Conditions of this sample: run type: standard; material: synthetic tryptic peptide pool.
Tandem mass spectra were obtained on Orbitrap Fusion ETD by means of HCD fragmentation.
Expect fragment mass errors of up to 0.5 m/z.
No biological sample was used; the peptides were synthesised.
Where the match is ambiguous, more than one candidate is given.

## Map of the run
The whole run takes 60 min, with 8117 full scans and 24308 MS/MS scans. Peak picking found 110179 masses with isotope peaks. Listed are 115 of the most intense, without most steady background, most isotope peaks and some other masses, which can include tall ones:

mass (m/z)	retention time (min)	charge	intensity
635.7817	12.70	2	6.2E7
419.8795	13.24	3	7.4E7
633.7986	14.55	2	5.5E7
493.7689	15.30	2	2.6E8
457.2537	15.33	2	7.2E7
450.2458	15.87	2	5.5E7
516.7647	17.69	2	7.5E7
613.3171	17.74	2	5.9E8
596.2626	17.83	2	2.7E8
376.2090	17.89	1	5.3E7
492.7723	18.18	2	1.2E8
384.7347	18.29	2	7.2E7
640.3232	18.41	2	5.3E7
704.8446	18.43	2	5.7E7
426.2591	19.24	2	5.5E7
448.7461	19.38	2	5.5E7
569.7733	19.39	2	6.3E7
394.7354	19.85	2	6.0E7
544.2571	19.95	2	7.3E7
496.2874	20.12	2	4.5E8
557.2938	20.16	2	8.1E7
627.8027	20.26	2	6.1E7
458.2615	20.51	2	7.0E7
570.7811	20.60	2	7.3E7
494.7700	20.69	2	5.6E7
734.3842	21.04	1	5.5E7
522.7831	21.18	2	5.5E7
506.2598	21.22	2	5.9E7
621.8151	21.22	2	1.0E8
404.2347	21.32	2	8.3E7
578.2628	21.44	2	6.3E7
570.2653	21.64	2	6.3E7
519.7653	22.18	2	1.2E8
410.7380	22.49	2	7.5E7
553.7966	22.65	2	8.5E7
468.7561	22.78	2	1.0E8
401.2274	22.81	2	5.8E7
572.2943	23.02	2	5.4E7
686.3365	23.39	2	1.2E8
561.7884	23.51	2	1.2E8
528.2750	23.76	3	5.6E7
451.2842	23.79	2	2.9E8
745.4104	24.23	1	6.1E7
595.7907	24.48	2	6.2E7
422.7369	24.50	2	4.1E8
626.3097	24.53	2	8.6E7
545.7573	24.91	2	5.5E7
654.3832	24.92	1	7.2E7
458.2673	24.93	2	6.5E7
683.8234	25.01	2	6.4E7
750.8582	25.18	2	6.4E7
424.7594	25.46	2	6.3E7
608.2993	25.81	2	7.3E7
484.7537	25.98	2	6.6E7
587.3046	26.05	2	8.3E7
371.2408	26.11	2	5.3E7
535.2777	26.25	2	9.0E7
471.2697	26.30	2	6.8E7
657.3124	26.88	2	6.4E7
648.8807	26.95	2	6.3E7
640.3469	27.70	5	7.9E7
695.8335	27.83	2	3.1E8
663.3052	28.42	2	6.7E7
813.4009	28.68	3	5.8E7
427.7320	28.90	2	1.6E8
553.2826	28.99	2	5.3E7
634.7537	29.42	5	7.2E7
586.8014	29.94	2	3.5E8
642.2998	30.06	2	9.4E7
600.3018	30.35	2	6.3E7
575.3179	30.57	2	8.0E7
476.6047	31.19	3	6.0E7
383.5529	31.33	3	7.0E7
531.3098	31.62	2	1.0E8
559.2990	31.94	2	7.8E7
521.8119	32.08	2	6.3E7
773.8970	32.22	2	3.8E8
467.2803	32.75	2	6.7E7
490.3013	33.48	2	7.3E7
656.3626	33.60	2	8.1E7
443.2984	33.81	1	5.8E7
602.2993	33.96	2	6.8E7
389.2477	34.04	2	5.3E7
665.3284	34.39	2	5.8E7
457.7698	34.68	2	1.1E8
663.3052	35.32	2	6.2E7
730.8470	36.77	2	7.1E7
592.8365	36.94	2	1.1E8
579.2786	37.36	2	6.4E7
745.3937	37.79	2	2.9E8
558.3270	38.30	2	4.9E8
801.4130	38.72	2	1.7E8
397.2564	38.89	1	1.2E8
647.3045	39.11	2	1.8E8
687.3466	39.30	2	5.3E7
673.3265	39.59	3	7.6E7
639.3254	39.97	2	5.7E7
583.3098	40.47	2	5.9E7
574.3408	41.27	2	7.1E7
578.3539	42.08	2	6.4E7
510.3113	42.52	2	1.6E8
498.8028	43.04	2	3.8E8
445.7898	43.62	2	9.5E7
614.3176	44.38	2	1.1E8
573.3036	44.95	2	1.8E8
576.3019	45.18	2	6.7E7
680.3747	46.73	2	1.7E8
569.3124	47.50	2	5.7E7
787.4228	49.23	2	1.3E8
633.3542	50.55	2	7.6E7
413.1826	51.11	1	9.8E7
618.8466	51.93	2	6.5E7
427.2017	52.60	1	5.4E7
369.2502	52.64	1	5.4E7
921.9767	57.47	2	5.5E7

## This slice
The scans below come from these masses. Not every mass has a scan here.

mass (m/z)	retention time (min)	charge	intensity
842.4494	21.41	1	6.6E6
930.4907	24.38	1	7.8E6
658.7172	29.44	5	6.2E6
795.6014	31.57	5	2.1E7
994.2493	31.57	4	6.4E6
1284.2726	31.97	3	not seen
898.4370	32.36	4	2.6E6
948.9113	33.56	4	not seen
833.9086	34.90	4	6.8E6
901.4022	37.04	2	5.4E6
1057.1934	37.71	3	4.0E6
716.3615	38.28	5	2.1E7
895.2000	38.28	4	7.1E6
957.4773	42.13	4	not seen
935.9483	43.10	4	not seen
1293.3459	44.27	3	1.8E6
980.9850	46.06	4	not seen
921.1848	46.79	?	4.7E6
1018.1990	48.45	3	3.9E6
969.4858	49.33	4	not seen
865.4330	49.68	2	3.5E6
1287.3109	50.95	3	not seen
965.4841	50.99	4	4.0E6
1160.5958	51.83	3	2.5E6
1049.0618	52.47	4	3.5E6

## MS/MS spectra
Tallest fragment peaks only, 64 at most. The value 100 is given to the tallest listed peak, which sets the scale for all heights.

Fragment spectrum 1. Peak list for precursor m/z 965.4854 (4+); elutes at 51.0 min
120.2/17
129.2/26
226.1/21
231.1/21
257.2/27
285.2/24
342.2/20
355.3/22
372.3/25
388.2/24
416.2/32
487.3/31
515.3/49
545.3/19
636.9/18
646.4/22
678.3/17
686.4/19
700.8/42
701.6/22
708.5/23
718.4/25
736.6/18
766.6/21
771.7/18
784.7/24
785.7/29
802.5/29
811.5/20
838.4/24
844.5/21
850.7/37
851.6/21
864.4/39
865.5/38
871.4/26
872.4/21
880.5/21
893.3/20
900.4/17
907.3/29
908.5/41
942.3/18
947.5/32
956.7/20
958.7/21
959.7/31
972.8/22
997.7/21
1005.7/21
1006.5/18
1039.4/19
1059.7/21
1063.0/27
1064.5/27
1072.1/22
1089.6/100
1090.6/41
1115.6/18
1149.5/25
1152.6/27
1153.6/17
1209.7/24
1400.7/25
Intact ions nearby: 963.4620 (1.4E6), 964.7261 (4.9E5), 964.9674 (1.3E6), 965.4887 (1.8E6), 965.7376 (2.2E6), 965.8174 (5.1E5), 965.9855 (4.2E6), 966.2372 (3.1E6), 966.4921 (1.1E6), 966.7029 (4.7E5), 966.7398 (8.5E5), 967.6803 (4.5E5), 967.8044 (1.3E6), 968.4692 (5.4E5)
Best candidate: AGGVMVMPEGADTVSRPSPDYPMLPTIPLSAFSDPKK (confidence 90%)
Peak identities:
  120.2 imm F
  257.2 y2-H2O or a4
  285.2 b4
  372.3 y3
  388.2 a5
  416.2 b5
  487.3 y4
  515.3 b6
  545.3 y10^2+
  646.4 b7
  1059.7 b21^2+
  1072.1 y30^3+
  1089.6 y10
  1090.6 y10 iso1
  1115.6 b12 or y31^3+
  1400.7 y13

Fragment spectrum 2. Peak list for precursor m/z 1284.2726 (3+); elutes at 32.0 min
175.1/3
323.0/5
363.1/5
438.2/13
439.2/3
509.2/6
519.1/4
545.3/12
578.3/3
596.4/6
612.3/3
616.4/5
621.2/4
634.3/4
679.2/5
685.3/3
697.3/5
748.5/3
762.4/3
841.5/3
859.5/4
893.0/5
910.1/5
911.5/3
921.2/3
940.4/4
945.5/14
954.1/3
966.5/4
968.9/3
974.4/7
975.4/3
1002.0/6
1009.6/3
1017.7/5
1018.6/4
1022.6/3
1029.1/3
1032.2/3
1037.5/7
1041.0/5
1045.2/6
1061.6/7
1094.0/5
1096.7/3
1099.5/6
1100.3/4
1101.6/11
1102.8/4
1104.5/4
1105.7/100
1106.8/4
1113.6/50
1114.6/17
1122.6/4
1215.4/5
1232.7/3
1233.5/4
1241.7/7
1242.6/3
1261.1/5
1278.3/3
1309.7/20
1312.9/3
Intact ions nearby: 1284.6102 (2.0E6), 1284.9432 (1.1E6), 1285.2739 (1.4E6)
Best candidate: SC(cam)DSSPPQDASTPGPSSASHLC(cam)QLAAKPAPSTDSVALR (confidence 99%)
Peak identities:
  175.1 y1
  363.1 b3
  519.1 b5-H2O
  545.3 y5
  634.3 b6
  893.0 y17^2+
  945.5 y9
  974.4 b9
  975.4 b9 iso1
  1061.6 y20^2+
  1105.7 y33^3+
  1113.6 y11
  1114.6 y11 iso1
  1215.4 b12-H2O
  1232.7 y24^2+
  1233.5 b12
  1241.7 y12
  1242.6 y12 iso1
  1309.7 y26^2+

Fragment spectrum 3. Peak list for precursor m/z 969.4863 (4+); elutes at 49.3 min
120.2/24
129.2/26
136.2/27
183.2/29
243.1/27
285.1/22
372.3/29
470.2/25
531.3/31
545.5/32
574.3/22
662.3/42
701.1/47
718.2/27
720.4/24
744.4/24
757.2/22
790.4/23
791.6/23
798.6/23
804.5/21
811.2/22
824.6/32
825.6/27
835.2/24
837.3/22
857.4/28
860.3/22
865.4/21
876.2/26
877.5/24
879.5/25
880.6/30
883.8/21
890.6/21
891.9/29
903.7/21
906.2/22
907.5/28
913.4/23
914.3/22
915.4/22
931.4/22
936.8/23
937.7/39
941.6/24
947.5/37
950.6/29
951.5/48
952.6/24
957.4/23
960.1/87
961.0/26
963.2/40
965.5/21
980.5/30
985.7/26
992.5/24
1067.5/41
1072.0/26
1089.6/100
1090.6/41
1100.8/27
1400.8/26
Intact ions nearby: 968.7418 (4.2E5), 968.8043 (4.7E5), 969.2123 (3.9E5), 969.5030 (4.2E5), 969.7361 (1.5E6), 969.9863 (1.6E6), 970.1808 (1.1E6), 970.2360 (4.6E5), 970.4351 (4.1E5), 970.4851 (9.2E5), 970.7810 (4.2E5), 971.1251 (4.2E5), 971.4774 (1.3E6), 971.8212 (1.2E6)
Relative to scan 1, the neutral mass is about 16.00 Da heavier. Recurring here: that scan's b4, y3, y10, y10^2+, y13 and y30^3+. Shifted by that mass, divided by the ion's charge: that scan's b6 to 531.3, b7 to 662.3, b21^2+ to 1067.5.
Best candidate: AGGVM(ox)VMPEGADTVSRPSPDYPMLPTIPLSAFSDPKK (confidence 75%); or AGGVMVM(ox)PEGADTVSRPSPDYPMLPTIPLSAFSDPKK (confidence 15%)
Too few site-determining ions to place the modification firmly.
Peak identities (first sequence):
  120.2 imm F
  129.2 b2 or y1-H2O
  136.2 imm Y
  285.1 b4
  372.3 y3
  470.2 y4-NH3
  531.3 b6
  545.5 y10^2+
  574.3 y5
  662.3 b7
  701.1 y13^2+
  879.5 y8
  992.5 y9
  1067.5 b21^2+
  1072.0 y30^3+
  1089.6 y10
  1090.6 y10 iso1
  1400.8 y13

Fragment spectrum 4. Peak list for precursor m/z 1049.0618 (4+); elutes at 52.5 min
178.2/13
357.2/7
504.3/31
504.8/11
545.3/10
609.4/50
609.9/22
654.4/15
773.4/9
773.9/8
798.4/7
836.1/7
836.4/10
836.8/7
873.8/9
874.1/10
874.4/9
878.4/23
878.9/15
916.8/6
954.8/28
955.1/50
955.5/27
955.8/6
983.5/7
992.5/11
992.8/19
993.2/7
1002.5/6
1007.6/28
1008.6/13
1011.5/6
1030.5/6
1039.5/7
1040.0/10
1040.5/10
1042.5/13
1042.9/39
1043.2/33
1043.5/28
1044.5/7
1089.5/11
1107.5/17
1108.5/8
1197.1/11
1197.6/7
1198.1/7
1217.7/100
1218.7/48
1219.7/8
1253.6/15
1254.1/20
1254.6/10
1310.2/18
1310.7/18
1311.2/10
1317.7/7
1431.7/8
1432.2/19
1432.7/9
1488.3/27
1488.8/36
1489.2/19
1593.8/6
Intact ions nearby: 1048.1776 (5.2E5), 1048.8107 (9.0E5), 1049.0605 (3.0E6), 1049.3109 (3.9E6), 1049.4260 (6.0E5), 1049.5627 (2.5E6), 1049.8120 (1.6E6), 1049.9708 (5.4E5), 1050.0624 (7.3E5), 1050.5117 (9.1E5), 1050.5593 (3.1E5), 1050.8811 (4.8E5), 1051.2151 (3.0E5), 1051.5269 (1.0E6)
Best candidate: NAQHVEVESIPLPDM(ox)PHAPSNILIQDIPLPGAQPPSILK at M+1 (confidence 90%)
Peak identities:
  504.3 y10^2+
  609.4 y12^2+
  654.4 y6
  798.4 b22^3+
  836.4 y8-NH3 or b23^3+
  874.1 b24^3+
  916.8 b25^3+
  955.1 b26^3+
  992.8 b27^3+
  1007.6 y10
  1008.6 y10 iso1
  1040.0 b19^2+
  1089.5 b10-H2O
  1107.5 b10
  1108.5 b10 iso1
  1197.1 b22^2+
  1217.7 y12
  1218.7 y12 iso1
  1253.6 b23^2+
  1310.7 b24^2+
  1317.7 b12
  1431.7 b26^2+
  1488.3 b27^2+
  1593.8 b29^2+

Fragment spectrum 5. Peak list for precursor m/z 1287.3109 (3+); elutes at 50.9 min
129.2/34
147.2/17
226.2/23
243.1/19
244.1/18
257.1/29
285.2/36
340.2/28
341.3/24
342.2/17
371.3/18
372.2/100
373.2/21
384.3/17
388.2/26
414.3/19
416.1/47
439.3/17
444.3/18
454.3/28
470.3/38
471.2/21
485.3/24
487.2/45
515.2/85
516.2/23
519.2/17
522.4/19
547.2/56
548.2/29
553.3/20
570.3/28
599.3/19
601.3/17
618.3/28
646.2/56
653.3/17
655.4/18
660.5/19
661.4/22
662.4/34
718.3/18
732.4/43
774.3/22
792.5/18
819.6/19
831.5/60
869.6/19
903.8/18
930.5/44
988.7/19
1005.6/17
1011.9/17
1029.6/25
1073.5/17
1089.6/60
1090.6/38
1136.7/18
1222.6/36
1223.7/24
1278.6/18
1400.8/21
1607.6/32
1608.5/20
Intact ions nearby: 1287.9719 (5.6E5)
Best candidate: AGGVMVMPEGADTVSRPSPDYPMLPTIPLSAFSDPKK at M+1 (confidence 90%)
Peak identities:
  147.2 y1
  257.1 y2-H2O or a4
  285.2 b4
  372.2 y3
  373.2 y3 iso1
  416.1 b5
  470.3 y4-NH3
  487.2 y4
  515.2 b6
  516.2 b6 iso1
  618.3 a7
  646.2 b7
  774.3 y7-H2O
  792.5 y7
  1089.6 y10
  1090.6 y10 iso1
  1278.6 b25^2+
  1400.8 y13
  1607.6 y30^2+

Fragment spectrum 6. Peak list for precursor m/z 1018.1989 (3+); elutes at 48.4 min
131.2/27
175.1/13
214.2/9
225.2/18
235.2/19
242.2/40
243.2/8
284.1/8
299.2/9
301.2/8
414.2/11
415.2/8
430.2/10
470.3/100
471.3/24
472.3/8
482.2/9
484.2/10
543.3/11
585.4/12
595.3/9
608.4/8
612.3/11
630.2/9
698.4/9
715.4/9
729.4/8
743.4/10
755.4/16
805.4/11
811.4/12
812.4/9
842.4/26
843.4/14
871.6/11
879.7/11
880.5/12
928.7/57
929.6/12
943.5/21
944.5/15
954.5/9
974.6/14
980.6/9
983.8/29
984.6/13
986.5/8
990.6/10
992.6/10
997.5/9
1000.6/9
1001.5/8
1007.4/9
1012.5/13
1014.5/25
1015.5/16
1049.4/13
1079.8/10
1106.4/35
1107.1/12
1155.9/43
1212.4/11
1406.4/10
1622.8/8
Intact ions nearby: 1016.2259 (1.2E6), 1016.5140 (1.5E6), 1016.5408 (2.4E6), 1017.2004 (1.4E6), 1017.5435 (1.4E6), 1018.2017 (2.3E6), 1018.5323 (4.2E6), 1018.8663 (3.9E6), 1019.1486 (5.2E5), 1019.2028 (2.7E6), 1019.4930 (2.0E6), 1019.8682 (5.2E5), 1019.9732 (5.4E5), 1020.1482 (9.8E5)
Best candidate: SAPGAASAAAALKQLGDSPAEDKSSFKPYSK at M+2 (confidence 30%)
Peak identities:
  470.3 b12^2+
  595.3 b8-H2O
  755.4 b10
  928.7 y17^2+
  943.5 y8
  944.5 y8 iso1
  990.6 b22^2+
  992.6 y18^2+

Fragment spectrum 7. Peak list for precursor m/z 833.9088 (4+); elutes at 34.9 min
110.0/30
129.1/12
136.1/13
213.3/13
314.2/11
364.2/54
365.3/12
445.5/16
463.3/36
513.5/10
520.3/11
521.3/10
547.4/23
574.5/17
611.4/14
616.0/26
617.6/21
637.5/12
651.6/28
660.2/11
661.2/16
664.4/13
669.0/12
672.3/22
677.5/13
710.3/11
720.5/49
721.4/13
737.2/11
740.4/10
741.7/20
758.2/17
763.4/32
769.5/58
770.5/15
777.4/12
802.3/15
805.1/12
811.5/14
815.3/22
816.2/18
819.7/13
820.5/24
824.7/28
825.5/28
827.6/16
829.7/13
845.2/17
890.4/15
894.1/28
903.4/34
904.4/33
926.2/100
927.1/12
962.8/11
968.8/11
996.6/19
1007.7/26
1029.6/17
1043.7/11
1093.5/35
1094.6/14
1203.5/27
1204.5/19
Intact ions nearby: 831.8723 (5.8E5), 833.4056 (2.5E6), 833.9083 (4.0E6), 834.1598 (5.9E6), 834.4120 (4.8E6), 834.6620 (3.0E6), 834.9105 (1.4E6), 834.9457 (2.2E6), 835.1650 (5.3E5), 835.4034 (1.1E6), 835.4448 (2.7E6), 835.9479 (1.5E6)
Best candidate: AERPGPPGGAVSATAYPDTPAEFPPHLQAGAM(ox)R (confidence 90%)
Peak identities:
  110.0 imm H
  136.1 imm Y
  547.4 y10^2+
  574.5 b13^2+
  672.3 y18^3+
  769.5 y14^2+
  815.3 y23^3+
  829.7 parent-H2O^4+
  890.4 b10
  926.2 y17^2+
  996.6 y9
  1007.7 y18^2+
  1093.5 y10
  1094.6 y10 iso1

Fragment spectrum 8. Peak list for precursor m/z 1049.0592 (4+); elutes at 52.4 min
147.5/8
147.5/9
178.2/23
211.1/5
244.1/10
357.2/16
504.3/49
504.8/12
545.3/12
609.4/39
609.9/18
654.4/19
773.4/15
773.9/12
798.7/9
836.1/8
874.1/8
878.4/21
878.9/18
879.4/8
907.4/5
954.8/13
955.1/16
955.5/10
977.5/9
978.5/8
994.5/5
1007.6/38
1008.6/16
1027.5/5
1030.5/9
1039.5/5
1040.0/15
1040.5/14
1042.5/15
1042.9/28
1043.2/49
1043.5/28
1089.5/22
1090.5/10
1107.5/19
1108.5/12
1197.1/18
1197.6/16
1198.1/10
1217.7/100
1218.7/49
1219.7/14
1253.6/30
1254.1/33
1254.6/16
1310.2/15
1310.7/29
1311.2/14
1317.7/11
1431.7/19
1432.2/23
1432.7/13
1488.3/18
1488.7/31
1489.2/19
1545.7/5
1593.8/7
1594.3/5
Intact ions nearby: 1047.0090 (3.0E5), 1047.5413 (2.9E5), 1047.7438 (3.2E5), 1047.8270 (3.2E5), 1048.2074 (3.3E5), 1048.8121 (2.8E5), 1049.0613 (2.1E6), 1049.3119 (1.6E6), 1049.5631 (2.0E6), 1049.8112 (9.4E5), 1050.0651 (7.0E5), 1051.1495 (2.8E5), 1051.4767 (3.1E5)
Best candidate: NAQHVEVESIPLPDM(ox)PHAPSNILIQDIPLPGAQPPSILK at M+1 (confidence 90%)
Peak identities:
  504.3 y10^2+
  609.4 y12^2+
  654.4 y6
  798.7 b22^3+
  874.1 b24^3+
  907.4 b8
  955.1 b26^3+
  977.5 b9-NH3
  994.5 b9
  1007.6 y10
  1008.6 y10 iso1
  1040.0 b19^2+
  1089.5 b10-H2O
  1090.5 b10-H2O iso1
  1107.5 b10
  1108.5 b10 iso1
  1197.1 b22^2+
  1217.7 y12
  1218.7 y12 iso1
  1253.6 b23^2+
  1310.2 b24^2+
  1317.7 b12
  1432.2 b26^2+
  1488.7 b27^2+

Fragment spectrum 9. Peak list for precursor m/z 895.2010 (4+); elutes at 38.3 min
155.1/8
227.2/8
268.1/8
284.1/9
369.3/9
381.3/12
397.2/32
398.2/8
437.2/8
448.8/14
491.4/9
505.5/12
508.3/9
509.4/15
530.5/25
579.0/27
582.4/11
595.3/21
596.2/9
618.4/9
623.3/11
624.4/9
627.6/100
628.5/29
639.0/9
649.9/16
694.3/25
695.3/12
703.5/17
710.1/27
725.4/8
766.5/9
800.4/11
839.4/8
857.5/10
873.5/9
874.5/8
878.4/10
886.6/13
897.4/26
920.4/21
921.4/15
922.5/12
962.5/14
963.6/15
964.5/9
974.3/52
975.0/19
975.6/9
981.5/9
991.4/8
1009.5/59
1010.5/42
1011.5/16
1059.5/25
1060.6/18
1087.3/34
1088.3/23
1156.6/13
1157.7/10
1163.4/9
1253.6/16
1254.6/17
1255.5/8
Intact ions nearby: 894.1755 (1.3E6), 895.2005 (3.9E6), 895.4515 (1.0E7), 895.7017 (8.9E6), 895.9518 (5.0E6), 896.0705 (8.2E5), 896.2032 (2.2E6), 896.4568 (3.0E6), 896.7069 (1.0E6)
Best candidate: PSHSGEPFGLPGLEPEPGGPQAGEPPPPLAGDKPHK (confidence 90%)
Peak identities:
  284.1 y2
  381.3 y3
  448.8 b9^2+
  505.5 b10^2+
  509.4 y4
  530.5 y10^2+
  579.0 y11^2+
  582.4 b12^2+
  595.3 b6
  596.2 b6 iso1
  627.6 y12^2+
  639.0 b13^2+
  649.9 y20^3+
  703.5 b14^2+
  725.4 y22^3+
  839.4 b8
  878.4 b9-H2O
  897.4 y18^2+
  962.5 y9
  974.3 y20^2+
  981.5 a10
  991.4 b10-H2O
  1009.5 b10
  1010.5 b10 iso1
  1059.5 y10
  1060.6 y10 iso1
  1087.3 y22^2+
  1156.6 y11
  1157.7 y11 iso1
  1163.4 b24^2+ or b12
  1253.6 y12

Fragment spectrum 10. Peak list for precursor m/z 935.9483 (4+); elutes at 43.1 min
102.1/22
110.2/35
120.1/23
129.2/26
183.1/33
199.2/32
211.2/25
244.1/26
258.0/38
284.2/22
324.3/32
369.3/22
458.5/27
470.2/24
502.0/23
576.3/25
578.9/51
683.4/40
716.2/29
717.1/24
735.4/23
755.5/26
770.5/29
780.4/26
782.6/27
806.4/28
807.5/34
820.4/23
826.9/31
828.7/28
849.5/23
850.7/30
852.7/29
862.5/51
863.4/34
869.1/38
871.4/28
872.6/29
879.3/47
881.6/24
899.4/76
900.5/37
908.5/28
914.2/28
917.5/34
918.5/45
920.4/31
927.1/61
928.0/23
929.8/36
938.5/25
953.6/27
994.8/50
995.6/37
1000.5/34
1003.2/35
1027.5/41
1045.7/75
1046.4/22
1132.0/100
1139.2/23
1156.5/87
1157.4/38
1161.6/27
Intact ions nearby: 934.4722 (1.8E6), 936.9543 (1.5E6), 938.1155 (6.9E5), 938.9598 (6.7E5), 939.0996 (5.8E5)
Best candidate: (ac)-AGLRNESEQEPLLGDTPGSREWDILETEEHYK (confidence 90%)
Peak identities:
  110.2 imm H
  129.2 y1-H2O
  284.2 b3
  576.3 y4
  578.9 b10^2+
  683.4 b6
  770.5 b7
  806.4 y6
  862.5 y22^3+
  871.4 a8
  899.4 b8
  900.5 b8 iso1
  994.8 y16^2+
  1027.5 b9
  1045.7 y17^2+
  1132.0 y19^2+
  1156.5 b10
  1157.4 b10 iso1
  1161.6 y9

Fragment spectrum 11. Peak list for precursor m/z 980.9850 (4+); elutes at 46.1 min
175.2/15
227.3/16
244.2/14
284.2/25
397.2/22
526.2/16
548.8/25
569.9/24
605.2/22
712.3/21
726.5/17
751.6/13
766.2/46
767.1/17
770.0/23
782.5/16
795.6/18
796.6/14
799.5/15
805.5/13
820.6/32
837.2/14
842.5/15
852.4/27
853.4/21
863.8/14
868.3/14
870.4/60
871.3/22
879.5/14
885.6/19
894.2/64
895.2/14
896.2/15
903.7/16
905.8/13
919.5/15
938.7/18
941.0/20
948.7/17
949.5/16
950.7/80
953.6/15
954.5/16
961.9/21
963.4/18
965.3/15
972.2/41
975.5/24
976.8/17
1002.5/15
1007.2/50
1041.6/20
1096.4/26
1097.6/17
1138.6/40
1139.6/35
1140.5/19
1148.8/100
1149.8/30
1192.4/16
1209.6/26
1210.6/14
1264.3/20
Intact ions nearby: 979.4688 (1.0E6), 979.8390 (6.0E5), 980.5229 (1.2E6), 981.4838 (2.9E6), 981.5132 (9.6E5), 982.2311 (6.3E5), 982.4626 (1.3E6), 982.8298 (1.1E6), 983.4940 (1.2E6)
Best candidate: IDC(cam)HWSAPELGQGSSPWLLFTSNQAPGGTHKC(cam)ILR (confidence 99%)
Peak identities:
  175.2 y1
  526.2 b4
  548.8 b9^2+
  569.9 y10^2+
  605.2 b10^2+ or y11^2+
  712.3 b5
  726.5 b13^2+ or y13^2+
  766.2 y20^3+
  770.0 b14^2+ or y14^2+
  799.5 b6
  820.6 y15^2+
  852.4 b7-H2O
  870.4 b7
  871.3 b7 iso1
  894.2 y16^2+
  950.7 y17^2+
  976.8 parent-H2O^4+
  1002.5 b18-H2O^2+
  1007.2 y18^2+
  1041.6 y9
  1096.4 b9
  1097.6 b9 iso1
  1138.6 y10
  1139.6 y10 iso1
  1148.8 y20^2+
  1192.4 y21^2+ or b21^2+
  1209.6 y11 or b10
  1264.3 y23^2+

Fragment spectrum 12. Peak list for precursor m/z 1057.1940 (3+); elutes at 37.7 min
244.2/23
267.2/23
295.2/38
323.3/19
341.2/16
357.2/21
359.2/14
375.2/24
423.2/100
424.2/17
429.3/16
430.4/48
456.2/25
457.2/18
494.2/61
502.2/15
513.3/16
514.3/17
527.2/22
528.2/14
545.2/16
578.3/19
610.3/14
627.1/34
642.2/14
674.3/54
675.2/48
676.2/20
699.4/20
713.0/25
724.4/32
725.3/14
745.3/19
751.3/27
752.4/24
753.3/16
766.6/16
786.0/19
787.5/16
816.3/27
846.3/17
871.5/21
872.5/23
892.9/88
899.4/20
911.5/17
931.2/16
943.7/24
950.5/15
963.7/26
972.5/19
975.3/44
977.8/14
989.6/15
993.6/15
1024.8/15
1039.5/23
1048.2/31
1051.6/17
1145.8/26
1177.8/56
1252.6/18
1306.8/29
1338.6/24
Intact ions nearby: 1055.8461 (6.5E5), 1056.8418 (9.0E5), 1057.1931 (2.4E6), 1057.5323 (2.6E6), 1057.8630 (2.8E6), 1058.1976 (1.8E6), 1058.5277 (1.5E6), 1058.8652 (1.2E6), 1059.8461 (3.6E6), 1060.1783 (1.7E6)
Best candidate: M(ox)FQAPPGAPPPHPQLYPGGTGGVLSGPPM(ox)GPK (confidence 90%)
Peak identities:
  244.2 y2
  267.2 a2
  295.2 b2
  423.2 b3
  424.2 b3 iso1
  430.4 y4-H2O
  494.2 b4
  527.2 y5-H2O
  545.2 y5
  642.2 y6
  699.4 y7
  713.0 y16^2+
  745.3 b7
  816.3 b8
  892.9 y28^3+
  899.4 y9
  950.5 b18^2+
  963.7 y20^2+
  1177.8 y24^2+
  1252.6 y14-H2O
  1338.6 y28^2+

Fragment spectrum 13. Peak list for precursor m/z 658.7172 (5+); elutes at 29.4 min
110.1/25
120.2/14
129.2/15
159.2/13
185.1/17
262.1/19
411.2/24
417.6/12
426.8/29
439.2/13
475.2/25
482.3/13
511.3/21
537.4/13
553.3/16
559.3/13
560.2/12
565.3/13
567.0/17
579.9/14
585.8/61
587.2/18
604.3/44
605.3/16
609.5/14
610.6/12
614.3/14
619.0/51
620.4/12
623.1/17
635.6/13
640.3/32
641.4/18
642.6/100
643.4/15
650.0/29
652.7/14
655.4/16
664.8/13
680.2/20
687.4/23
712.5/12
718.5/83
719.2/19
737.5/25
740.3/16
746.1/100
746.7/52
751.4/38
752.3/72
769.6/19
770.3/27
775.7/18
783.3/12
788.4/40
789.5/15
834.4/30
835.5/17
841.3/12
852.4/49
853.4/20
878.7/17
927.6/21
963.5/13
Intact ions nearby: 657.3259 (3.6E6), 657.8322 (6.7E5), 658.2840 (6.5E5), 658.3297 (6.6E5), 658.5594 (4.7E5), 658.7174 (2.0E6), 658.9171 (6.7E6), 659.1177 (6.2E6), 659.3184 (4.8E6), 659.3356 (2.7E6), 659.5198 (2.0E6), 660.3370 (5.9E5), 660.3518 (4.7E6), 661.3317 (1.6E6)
Best candidate: SVNTHGAQSLHPSDGHEVALDTAITM(ox)ENVSR (confidence 99%)
Peak identities:
  110.1 imm H
  159.2 a2
  262.1 y2
  426.8 y7^2+
  475.2 y4
  567.0 b11^2+
  585.8 b17^3+
  604.3 y5
  605.3 y5 iso1
  619.0 b18^3+
  642.6 b19^3+
  655.4 parent-H2O^5+
  718.5 b21^3+
  751.4 y6
  752.3 b22^3+
  852.4 y7
  853.4 y7 iso1
  927.6 b18^2+

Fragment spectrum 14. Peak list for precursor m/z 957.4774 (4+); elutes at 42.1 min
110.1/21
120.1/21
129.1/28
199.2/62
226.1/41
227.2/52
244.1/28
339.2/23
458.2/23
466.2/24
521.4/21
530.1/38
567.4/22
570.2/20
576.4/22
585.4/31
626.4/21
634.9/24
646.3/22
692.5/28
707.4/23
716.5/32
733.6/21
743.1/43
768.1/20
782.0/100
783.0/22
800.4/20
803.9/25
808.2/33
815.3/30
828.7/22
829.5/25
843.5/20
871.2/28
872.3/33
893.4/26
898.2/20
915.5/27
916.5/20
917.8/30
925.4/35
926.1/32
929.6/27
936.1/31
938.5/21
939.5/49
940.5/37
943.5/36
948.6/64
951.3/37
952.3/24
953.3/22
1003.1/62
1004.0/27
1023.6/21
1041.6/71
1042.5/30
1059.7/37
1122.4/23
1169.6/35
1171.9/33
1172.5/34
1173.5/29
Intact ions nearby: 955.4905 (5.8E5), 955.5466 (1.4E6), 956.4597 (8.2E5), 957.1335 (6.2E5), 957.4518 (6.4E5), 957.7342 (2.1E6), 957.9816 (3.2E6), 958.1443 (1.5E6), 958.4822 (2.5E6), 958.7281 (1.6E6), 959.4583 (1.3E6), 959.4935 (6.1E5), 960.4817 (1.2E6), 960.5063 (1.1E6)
Best candidate: LLSGVREGQTQVDTPQIGDM(ox)AYWSHPIDLHFATK (confidence 90%)
Peak identities:
  110.1 imm H
  120.1 imm F
  129.1 y1-H2O
  199.2 a2
  227.2 b2
  466.2 y4
  521.4 b10^2+ or y9^2+
  585.4 b11^2+
  626.4 b6
  634.9 b12^2+
  692.5 b13^2+
  716.5 y6
  743.1 b14^2+
  782.0 y20^3+
  843.5 y14^2+
  929.6 y24^3+ or b25^3+
  1003.1 y17^2+
  1023.6 y9-H2O or b10-H2O
  1041.6 y9 or b10
  1059.7 y18^2+
  1169.6 b11
  1172.5 y20^2+

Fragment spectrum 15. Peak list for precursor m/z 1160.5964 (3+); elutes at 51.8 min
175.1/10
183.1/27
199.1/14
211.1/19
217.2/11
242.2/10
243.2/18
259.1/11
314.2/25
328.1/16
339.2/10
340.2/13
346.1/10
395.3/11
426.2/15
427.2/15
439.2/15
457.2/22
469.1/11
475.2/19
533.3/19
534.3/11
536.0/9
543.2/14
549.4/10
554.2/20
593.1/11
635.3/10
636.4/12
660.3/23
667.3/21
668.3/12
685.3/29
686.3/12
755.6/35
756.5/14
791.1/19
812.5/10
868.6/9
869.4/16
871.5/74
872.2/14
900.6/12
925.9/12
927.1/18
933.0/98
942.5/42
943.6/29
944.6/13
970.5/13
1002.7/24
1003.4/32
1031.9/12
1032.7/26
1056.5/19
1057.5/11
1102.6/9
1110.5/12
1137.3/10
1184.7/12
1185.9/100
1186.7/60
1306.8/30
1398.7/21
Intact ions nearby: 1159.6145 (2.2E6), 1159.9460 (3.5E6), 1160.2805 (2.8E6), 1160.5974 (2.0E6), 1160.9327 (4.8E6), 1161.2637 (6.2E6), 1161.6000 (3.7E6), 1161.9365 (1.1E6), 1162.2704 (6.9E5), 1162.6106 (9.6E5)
Best candidate: unassigned

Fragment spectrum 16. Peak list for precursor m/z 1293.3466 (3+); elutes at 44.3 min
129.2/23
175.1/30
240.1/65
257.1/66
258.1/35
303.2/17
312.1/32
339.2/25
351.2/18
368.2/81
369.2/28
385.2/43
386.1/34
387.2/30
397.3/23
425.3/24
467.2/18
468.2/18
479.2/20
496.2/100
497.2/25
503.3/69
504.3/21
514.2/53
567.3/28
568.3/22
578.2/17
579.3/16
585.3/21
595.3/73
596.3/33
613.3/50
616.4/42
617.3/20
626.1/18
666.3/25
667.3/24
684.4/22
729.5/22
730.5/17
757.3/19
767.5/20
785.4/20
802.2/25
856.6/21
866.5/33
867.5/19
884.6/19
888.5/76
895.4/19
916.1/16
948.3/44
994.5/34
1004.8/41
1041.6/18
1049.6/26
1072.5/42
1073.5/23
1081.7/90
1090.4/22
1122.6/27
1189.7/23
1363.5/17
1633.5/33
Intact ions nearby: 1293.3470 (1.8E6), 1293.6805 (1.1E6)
Best candidate: EQQQVATQQLAFQQQLLQM(ox)QQLQQQHLLSLQR at M+1 (confidence 25%); or EQQQVATQQLAFQQQLLQM(ox)QQ(deam)LQQQHLLSLQR (confidence 20%); or EQQQVATQQLAFQQQLLQM(ox)Q(deam)QLQQQHLLSLQR (confidence 15%); or EQQQVATQQLAFQQQLLQM(ox)QQLQ(deam)QQHLLSLQR (confidence 5%)
Peak identities (first sequence):
  175.1 y1
  240.1 b2-H2O
  303.2 y2
  368.2 b3-H2O
  369.2 b3-H2O iso1
  496.2 b4-H2O
  503.3 y4
  504.3 y4 iso1
  514.2 b4
  585.3 a5
  595.3 b5-H2O
  596.3 b5-H2O iso1
  613.3 b5
  616.4 y5
  617.3 y5 iso1
  626.1 y10^2+
  666.3 b6-H2O
  684.4 b6
  729.5 y6
  785.4 b7
  866.5 y7
  867.5 y7 iso1
  895.4 b8-H2O
  948.3 y15^2+
  994.5 y8
  1004.8 y16^2+
  1041.6 b9
  1122.6 y9

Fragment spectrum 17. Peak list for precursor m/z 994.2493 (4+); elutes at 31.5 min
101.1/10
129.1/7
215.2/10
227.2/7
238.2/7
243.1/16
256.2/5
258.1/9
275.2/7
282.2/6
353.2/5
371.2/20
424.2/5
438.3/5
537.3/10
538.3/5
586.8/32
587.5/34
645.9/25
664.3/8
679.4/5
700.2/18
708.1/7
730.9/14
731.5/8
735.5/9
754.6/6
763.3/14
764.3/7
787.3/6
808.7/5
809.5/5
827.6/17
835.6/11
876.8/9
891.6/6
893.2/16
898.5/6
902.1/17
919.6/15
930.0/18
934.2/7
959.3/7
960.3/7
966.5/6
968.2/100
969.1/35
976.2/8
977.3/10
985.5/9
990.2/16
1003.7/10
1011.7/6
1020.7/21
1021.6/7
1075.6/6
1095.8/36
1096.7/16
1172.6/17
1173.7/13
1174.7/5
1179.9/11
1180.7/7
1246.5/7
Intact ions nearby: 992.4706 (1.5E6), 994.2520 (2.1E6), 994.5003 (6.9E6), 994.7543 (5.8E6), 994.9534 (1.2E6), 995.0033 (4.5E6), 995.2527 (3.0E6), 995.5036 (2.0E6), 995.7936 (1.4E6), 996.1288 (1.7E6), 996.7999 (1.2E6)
Best candidate: LEQPEEDKYSKPTAPAPSAPPSPSAPEPPKADLFEQK (confidence 99%)
Peak identities:
  129.1 y1-H2O
  215.2 a2
  243.1 b2
  258.1 y2-NH3
  275.2 y2
  353.2 b3-H2O
  371.2 b3
  586.8 y10^2+
  645.9 y18^3+
  664.3 y5
  700.2 y12^2+
  730.9 y21^3+
  735.5 y13^2+
  754.6 y22^3+
  827.6 y15^2+
  876.8 y26^3+
  893.2 b16^2+
  919.6 y17^2+ or y27^3+
  968.2 y18^2+
  985.5 b18^2+
  1003.7 y19^2+
  1020.7 b19^2+
  1075.6 y9
  1095.8 y21^2+
  1172.6 y10
  1173.7 y10 iso1
  1179.9 y23^2+

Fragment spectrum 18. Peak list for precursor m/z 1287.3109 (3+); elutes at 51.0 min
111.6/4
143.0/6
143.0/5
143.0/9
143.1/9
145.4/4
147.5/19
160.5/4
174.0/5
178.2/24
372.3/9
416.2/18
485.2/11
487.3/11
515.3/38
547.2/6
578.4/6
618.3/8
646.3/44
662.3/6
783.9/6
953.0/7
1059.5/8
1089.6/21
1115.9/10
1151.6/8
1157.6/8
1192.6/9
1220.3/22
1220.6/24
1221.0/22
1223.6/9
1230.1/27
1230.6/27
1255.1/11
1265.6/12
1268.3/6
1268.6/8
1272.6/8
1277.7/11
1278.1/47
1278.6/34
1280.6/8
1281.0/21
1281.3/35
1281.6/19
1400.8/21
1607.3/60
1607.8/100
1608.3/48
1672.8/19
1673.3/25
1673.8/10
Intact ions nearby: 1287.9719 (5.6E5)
Best candidate: AGGVMVMPEGADTVSRPSPDYPMLPTIPLSAFSDPKK at M+1 (confidence 90%)
Peak identities:
  143.1 b4^2+
  372.3 y3
  416.2 b5
  487.3 y4
  515.3 b6
  618.3 a7
  646.3 b7
  953.0 y17^2+
  1059.5 b21^2+ or y19^2+
  1089.6 y10
  1115.9 y31^3+
  1151.6 y21^2+
  1192.6 y33^3+
  1220.3 y22-H2O^2+
  1230.1 b24^2+
  1272.6 y23^2+
  1278.1 b25^2+
  1281.3 parent-H2O^3+
  1400.8 y13
  1607.8 y30^2+
  1673.3 y31^2+

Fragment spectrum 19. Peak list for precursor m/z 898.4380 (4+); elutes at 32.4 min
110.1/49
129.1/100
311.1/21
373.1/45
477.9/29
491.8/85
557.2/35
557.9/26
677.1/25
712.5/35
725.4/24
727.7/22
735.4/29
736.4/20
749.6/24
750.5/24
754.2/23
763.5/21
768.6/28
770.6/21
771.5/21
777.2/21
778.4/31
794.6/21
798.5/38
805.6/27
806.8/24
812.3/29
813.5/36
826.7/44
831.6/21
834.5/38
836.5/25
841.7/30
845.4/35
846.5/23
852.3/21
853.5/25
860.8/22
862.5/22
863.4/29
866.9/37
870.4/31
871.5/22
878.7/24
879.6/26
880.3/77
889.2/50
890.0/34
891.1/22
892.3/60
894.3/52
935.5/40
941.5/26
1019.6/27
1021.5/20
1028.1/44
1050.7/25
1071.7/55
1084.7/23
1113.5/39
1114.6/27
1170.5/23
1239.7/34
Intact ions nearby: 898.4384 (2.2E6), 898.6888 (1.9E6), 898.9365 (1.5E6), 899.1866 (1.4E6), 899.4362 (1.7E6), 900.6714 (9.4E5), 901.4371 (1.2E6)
Best candidate: SYKPNLAAHMPAAALNAAGSVHSPSTSM(ox)ATSSQYR (confidence 90%)
Peak identities:
  110.1 imm H
  491.8 b9^2+
  557.2 b10^2+
  677.1 b13^2+
  712.5 b14^2+
  725.4 b22^3+
  754.2 b23^3+
  778.4 y14^2+
  794.6 y24^3+
  812.3 y7
  845.4 b8
  846.5 b8 iso1
  870.4 y26^3+
  894.3 parent-H2O^4+
  935.5 y18^2+
  941.5 y8-H2O
  1028.1 y20^2+
  1071.7 y32^3+
  1084.7 y21^2+
  1113.5 b10
  1114.6 b10 iso1
  1239.7 y25^2+

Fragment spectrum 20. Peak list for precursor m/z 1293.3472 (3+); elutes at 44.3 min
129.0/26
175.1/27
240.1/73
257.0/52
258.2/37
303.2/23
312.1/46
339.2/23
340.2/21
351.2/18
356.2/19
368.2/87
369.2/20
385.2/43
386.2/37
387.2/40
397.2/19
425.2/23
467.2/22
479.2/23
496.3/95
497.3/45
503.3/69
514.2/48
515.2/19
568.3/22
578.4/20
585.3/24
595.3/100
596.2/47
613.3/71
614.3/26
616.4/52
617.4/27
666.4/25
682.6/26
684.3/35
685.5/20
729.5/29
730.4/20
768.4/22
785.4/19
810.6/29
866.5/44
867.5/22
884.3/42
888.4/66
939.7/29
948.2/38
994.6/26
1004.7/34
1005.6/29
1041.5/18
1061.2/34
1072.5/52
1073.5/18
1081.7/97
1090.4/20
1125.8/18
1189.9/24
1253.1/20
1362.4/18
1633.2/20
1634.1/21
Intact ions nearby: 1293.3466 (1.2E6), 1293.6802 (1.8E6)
Best candidate: EQQQVATQQLAFQQQLLQM(ox)QQLQQQHLLSLQR at M+1 (confidence 85%)
Peak identities:
  175.1 y1
  240.1 b2-H2O
  303.2 y2
  368.2 b3-H2O
  503.3 y4
  514.2 b4
  515.2 b4 iso1
  585.3 a5
  595.3 b5-H2O
  596.2 b5-H2O iso1
  613.3 b5
  614.3 b5 iso1
  616.4 y5
  617.4 y5 iso1
  666.4 b6-H2O
  682.6 y11^2+
  684.3 b6
  729.5 y6
  768.4 b7-NH3
  785.4 b7
  810.6 y13^2+
  866.5 y7
  867.5 y7 iso1
  948.2 y15^2+
  994.6 y8
  1004.7 y16^2+
  1041.5 b9
  1061.2 y17^2+
  1253.1 y20^2+
  1362.4 y22^2+
  1633.2 y27^2+

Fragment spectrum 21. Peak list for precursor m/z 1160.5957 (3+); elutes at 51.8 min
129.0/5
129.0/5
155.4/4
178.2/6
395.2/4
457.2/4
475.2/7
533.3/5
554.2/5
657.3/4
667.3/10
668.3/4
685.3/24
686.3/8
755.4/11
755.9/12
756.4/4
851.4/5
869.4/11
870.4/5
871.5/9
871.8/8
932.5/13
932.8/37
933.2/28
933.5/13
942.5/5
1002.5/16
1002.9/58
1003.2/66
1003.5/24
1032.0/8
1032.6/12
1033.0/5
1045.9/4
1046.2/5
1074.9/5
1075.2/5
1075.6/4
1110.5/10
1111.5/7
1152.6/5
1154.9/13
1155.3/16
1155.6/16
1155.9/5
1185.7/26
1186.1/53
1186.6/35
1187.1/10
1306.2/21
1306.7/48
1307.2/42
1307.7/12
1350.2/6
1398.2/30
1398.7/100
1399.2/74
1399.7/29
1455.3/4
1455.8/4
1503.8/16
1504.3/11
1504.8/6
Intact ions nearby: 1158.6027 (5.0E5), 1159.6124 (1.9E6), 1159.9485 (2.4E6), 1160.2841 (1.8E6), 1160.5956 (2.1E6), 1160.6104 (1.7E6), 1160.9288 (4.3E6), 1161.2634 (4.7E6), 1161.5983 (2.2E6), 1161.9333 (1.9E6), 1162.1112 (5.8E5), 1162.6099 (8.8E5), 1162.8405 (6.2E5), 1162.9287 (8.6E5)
Best candidate: none found

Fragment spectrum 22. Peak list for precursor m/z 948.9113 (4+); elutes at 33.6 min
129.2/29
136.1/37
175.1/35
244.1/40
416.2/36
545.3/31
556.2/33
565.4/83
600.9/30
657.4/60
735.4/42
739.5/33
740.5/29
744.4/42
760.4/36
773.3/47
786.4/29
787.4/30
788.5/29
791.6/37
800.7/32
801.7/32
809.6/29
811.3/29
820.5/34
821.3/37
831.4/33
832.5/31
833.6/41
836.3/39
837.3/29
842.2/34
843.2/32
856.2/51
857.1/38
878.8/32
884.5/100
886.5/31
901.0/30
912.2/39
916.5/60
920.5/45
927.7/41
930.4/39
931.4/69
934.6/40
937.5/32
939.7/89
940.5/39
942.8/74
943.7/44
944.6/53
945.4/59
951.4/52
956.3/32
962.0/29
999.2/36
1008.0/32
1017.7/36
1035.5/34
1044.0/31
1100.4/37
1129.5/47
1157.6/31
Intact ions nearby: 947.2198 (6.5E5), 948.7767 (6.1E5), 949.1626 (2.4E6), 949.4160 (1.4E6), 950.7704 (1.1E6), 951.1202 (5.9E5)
Best candidate: DGENEEESTKDELSSQLTEHEYLPSNSSTEHDR (confidence 90%)
Peak identities:
  136.1 imm Y
  175.1 y1
  416.2 b4
  545.3 b5
  556.2 y4
  657.4 y5
  744.4 y6
  786.4 b7-NH3
  831.4 y7
  901.0 y15^2+
  944.6 parent-H2O^4+
  945.4 y8
  951.4 y16^2+
  1008.0 y17^2+
  1129.5 y10

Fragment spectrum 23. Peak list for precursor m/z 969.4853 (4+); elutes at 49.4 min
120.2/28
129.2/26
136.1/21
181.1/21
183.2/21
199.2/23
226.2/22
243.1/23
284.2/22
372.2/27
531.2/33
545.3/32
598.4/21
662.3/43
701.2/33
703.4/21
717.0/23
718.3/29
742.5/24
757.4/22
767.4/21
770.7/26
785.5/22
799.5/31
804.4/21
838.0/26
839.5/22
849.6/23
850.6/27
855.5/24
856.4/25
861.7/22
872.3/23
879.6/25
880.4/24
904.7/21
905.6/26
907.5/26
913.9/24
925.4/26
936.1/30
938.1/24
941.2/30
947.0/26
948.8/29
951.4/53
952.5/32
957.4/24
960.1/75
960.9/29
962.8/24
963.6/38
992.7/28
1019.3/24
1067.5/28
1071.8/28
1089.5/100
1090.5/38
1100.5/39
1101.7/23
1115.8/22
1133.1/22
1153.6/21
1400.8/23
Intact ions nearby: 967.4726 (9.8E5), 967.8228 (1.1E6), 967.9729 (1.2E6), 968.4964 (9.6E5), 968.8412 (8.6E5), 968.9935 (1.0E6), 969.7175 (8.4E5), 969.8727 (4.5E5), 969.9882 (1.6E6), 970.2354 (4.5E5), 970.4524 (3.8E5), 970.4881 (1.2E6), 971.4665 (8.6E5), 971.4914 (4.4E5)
Relative to scan 1, the neutral mass is about 16.00 Da heavier. Shared peaks include that scan's y3, y10, y10^2+ and y13. Moved by the same mass, divided by the ion's charge: scan 1's b6 to 531.2, b7 to 662.3, b21^2+ to 1067.5.
Best candidate: AGGVM(ox)VMPEGADTVSRPSPDYPMLPTIPLSAFSDPKK (confidence 75%); or AGGVMVM(ox)PEGADTVSRPSPDYPMLPTIPLSAFSDPKK (confidence 10%)
Too few site-determining ions to place the modification firmly.
Peak identities (first sequence):
  136.1 imm Y
  372.2 y3
  531.2 b6
  545.3 y10^2+
  662.3 b7
  703.4 y6-H2O
  757.4 y14^2+
  1067.5 b21^2+
  1089.5 y10
  1090.5 y10 iso1
  1115.8 y31^3+ or b22^2+
  1400.8 y13

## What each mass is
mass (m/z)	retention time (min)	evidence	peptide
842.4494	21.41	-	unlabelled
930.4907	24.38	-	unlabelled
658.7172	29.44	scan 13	SVNTHGAQSLHPSDGHEVALDTAITM(ox)ENVSR
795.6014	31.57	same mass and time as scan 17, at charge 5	LEQPEEDKYSKPTAPAPSAPPSPSAPEPPKADLFEQK
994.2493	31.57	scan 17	LEQPEEDKYSKPTAPAPSAPPSPSAPEPPKADLFEQK
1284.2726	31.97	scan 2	SC(cam)DSSPPQDASTPGPSSASHLC(cam)QLAAKPAPSTDSVALR
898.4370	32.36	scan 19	SYKPNLAAHMPAAALNAAGSVHSPSTSM(ox)ATSSQYR
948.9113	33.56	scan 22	DGENEEESTKDELSSQLTEHEYLPSNSSTEHDR
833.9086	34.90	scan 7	AERPGPPGGAVSATAYPDTPAEFPPHLQAGAM(ox)R
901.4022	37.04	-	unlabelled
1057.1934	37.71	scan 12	M(ox)FQAPPGAPPPHPQLYPGGTGGVLSGPPM(ox)GPK
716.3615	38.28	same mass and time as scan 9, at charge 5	PSHSGEPFGLPGLEPEPGGPQAGEPPPPLAGDKPHK
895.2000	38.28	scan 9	PSHSGEPFGLPGLEPEPGGPQAGEPPPPLAGDKPHK
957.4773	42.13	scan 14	LLSGVREGQTQVDTPQIGDM(ox)AYWSHPIDLHFATK
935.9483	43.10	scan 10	(ac)-AGLRNESEQEPLLGDTPGSREWDILETEEHYK
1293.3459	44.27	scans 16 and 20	EQQQVATQQLAFQQQLLQM(ox)QQLQQQHLLSLQR at M+1
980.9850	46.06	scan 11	IDC(cam)HWSAPELGQGSSPWLLFTSNQAPGGTHKC(cam)ILR
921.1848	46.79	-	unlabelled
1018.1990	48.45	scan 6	SAPGAASAAAALKQLGDSPAEDKSSFKPYSK at M+2 (only a guess)
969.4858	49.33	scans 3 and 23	AGGVM(ox)VMPEGADTVSRPSPDYPMLPTIPLSAFSDPKK (site uncertain)
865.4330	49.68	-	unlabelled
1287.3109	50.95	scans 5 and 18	AGGVMVMPEGADTVSRPSPDYPMLPTIPLSAFSDPKK at M+1
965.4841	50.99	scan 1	AGGVMVMPEGADTVSRPSPDYPMLPTIPLSAFSDPKK
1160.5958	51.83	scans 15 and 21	unlabelled
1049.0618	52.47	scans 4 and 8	NAQHVEVESIPLPDM(ox)PHAPSNILIQDIPLPGAQPPSILK at M+1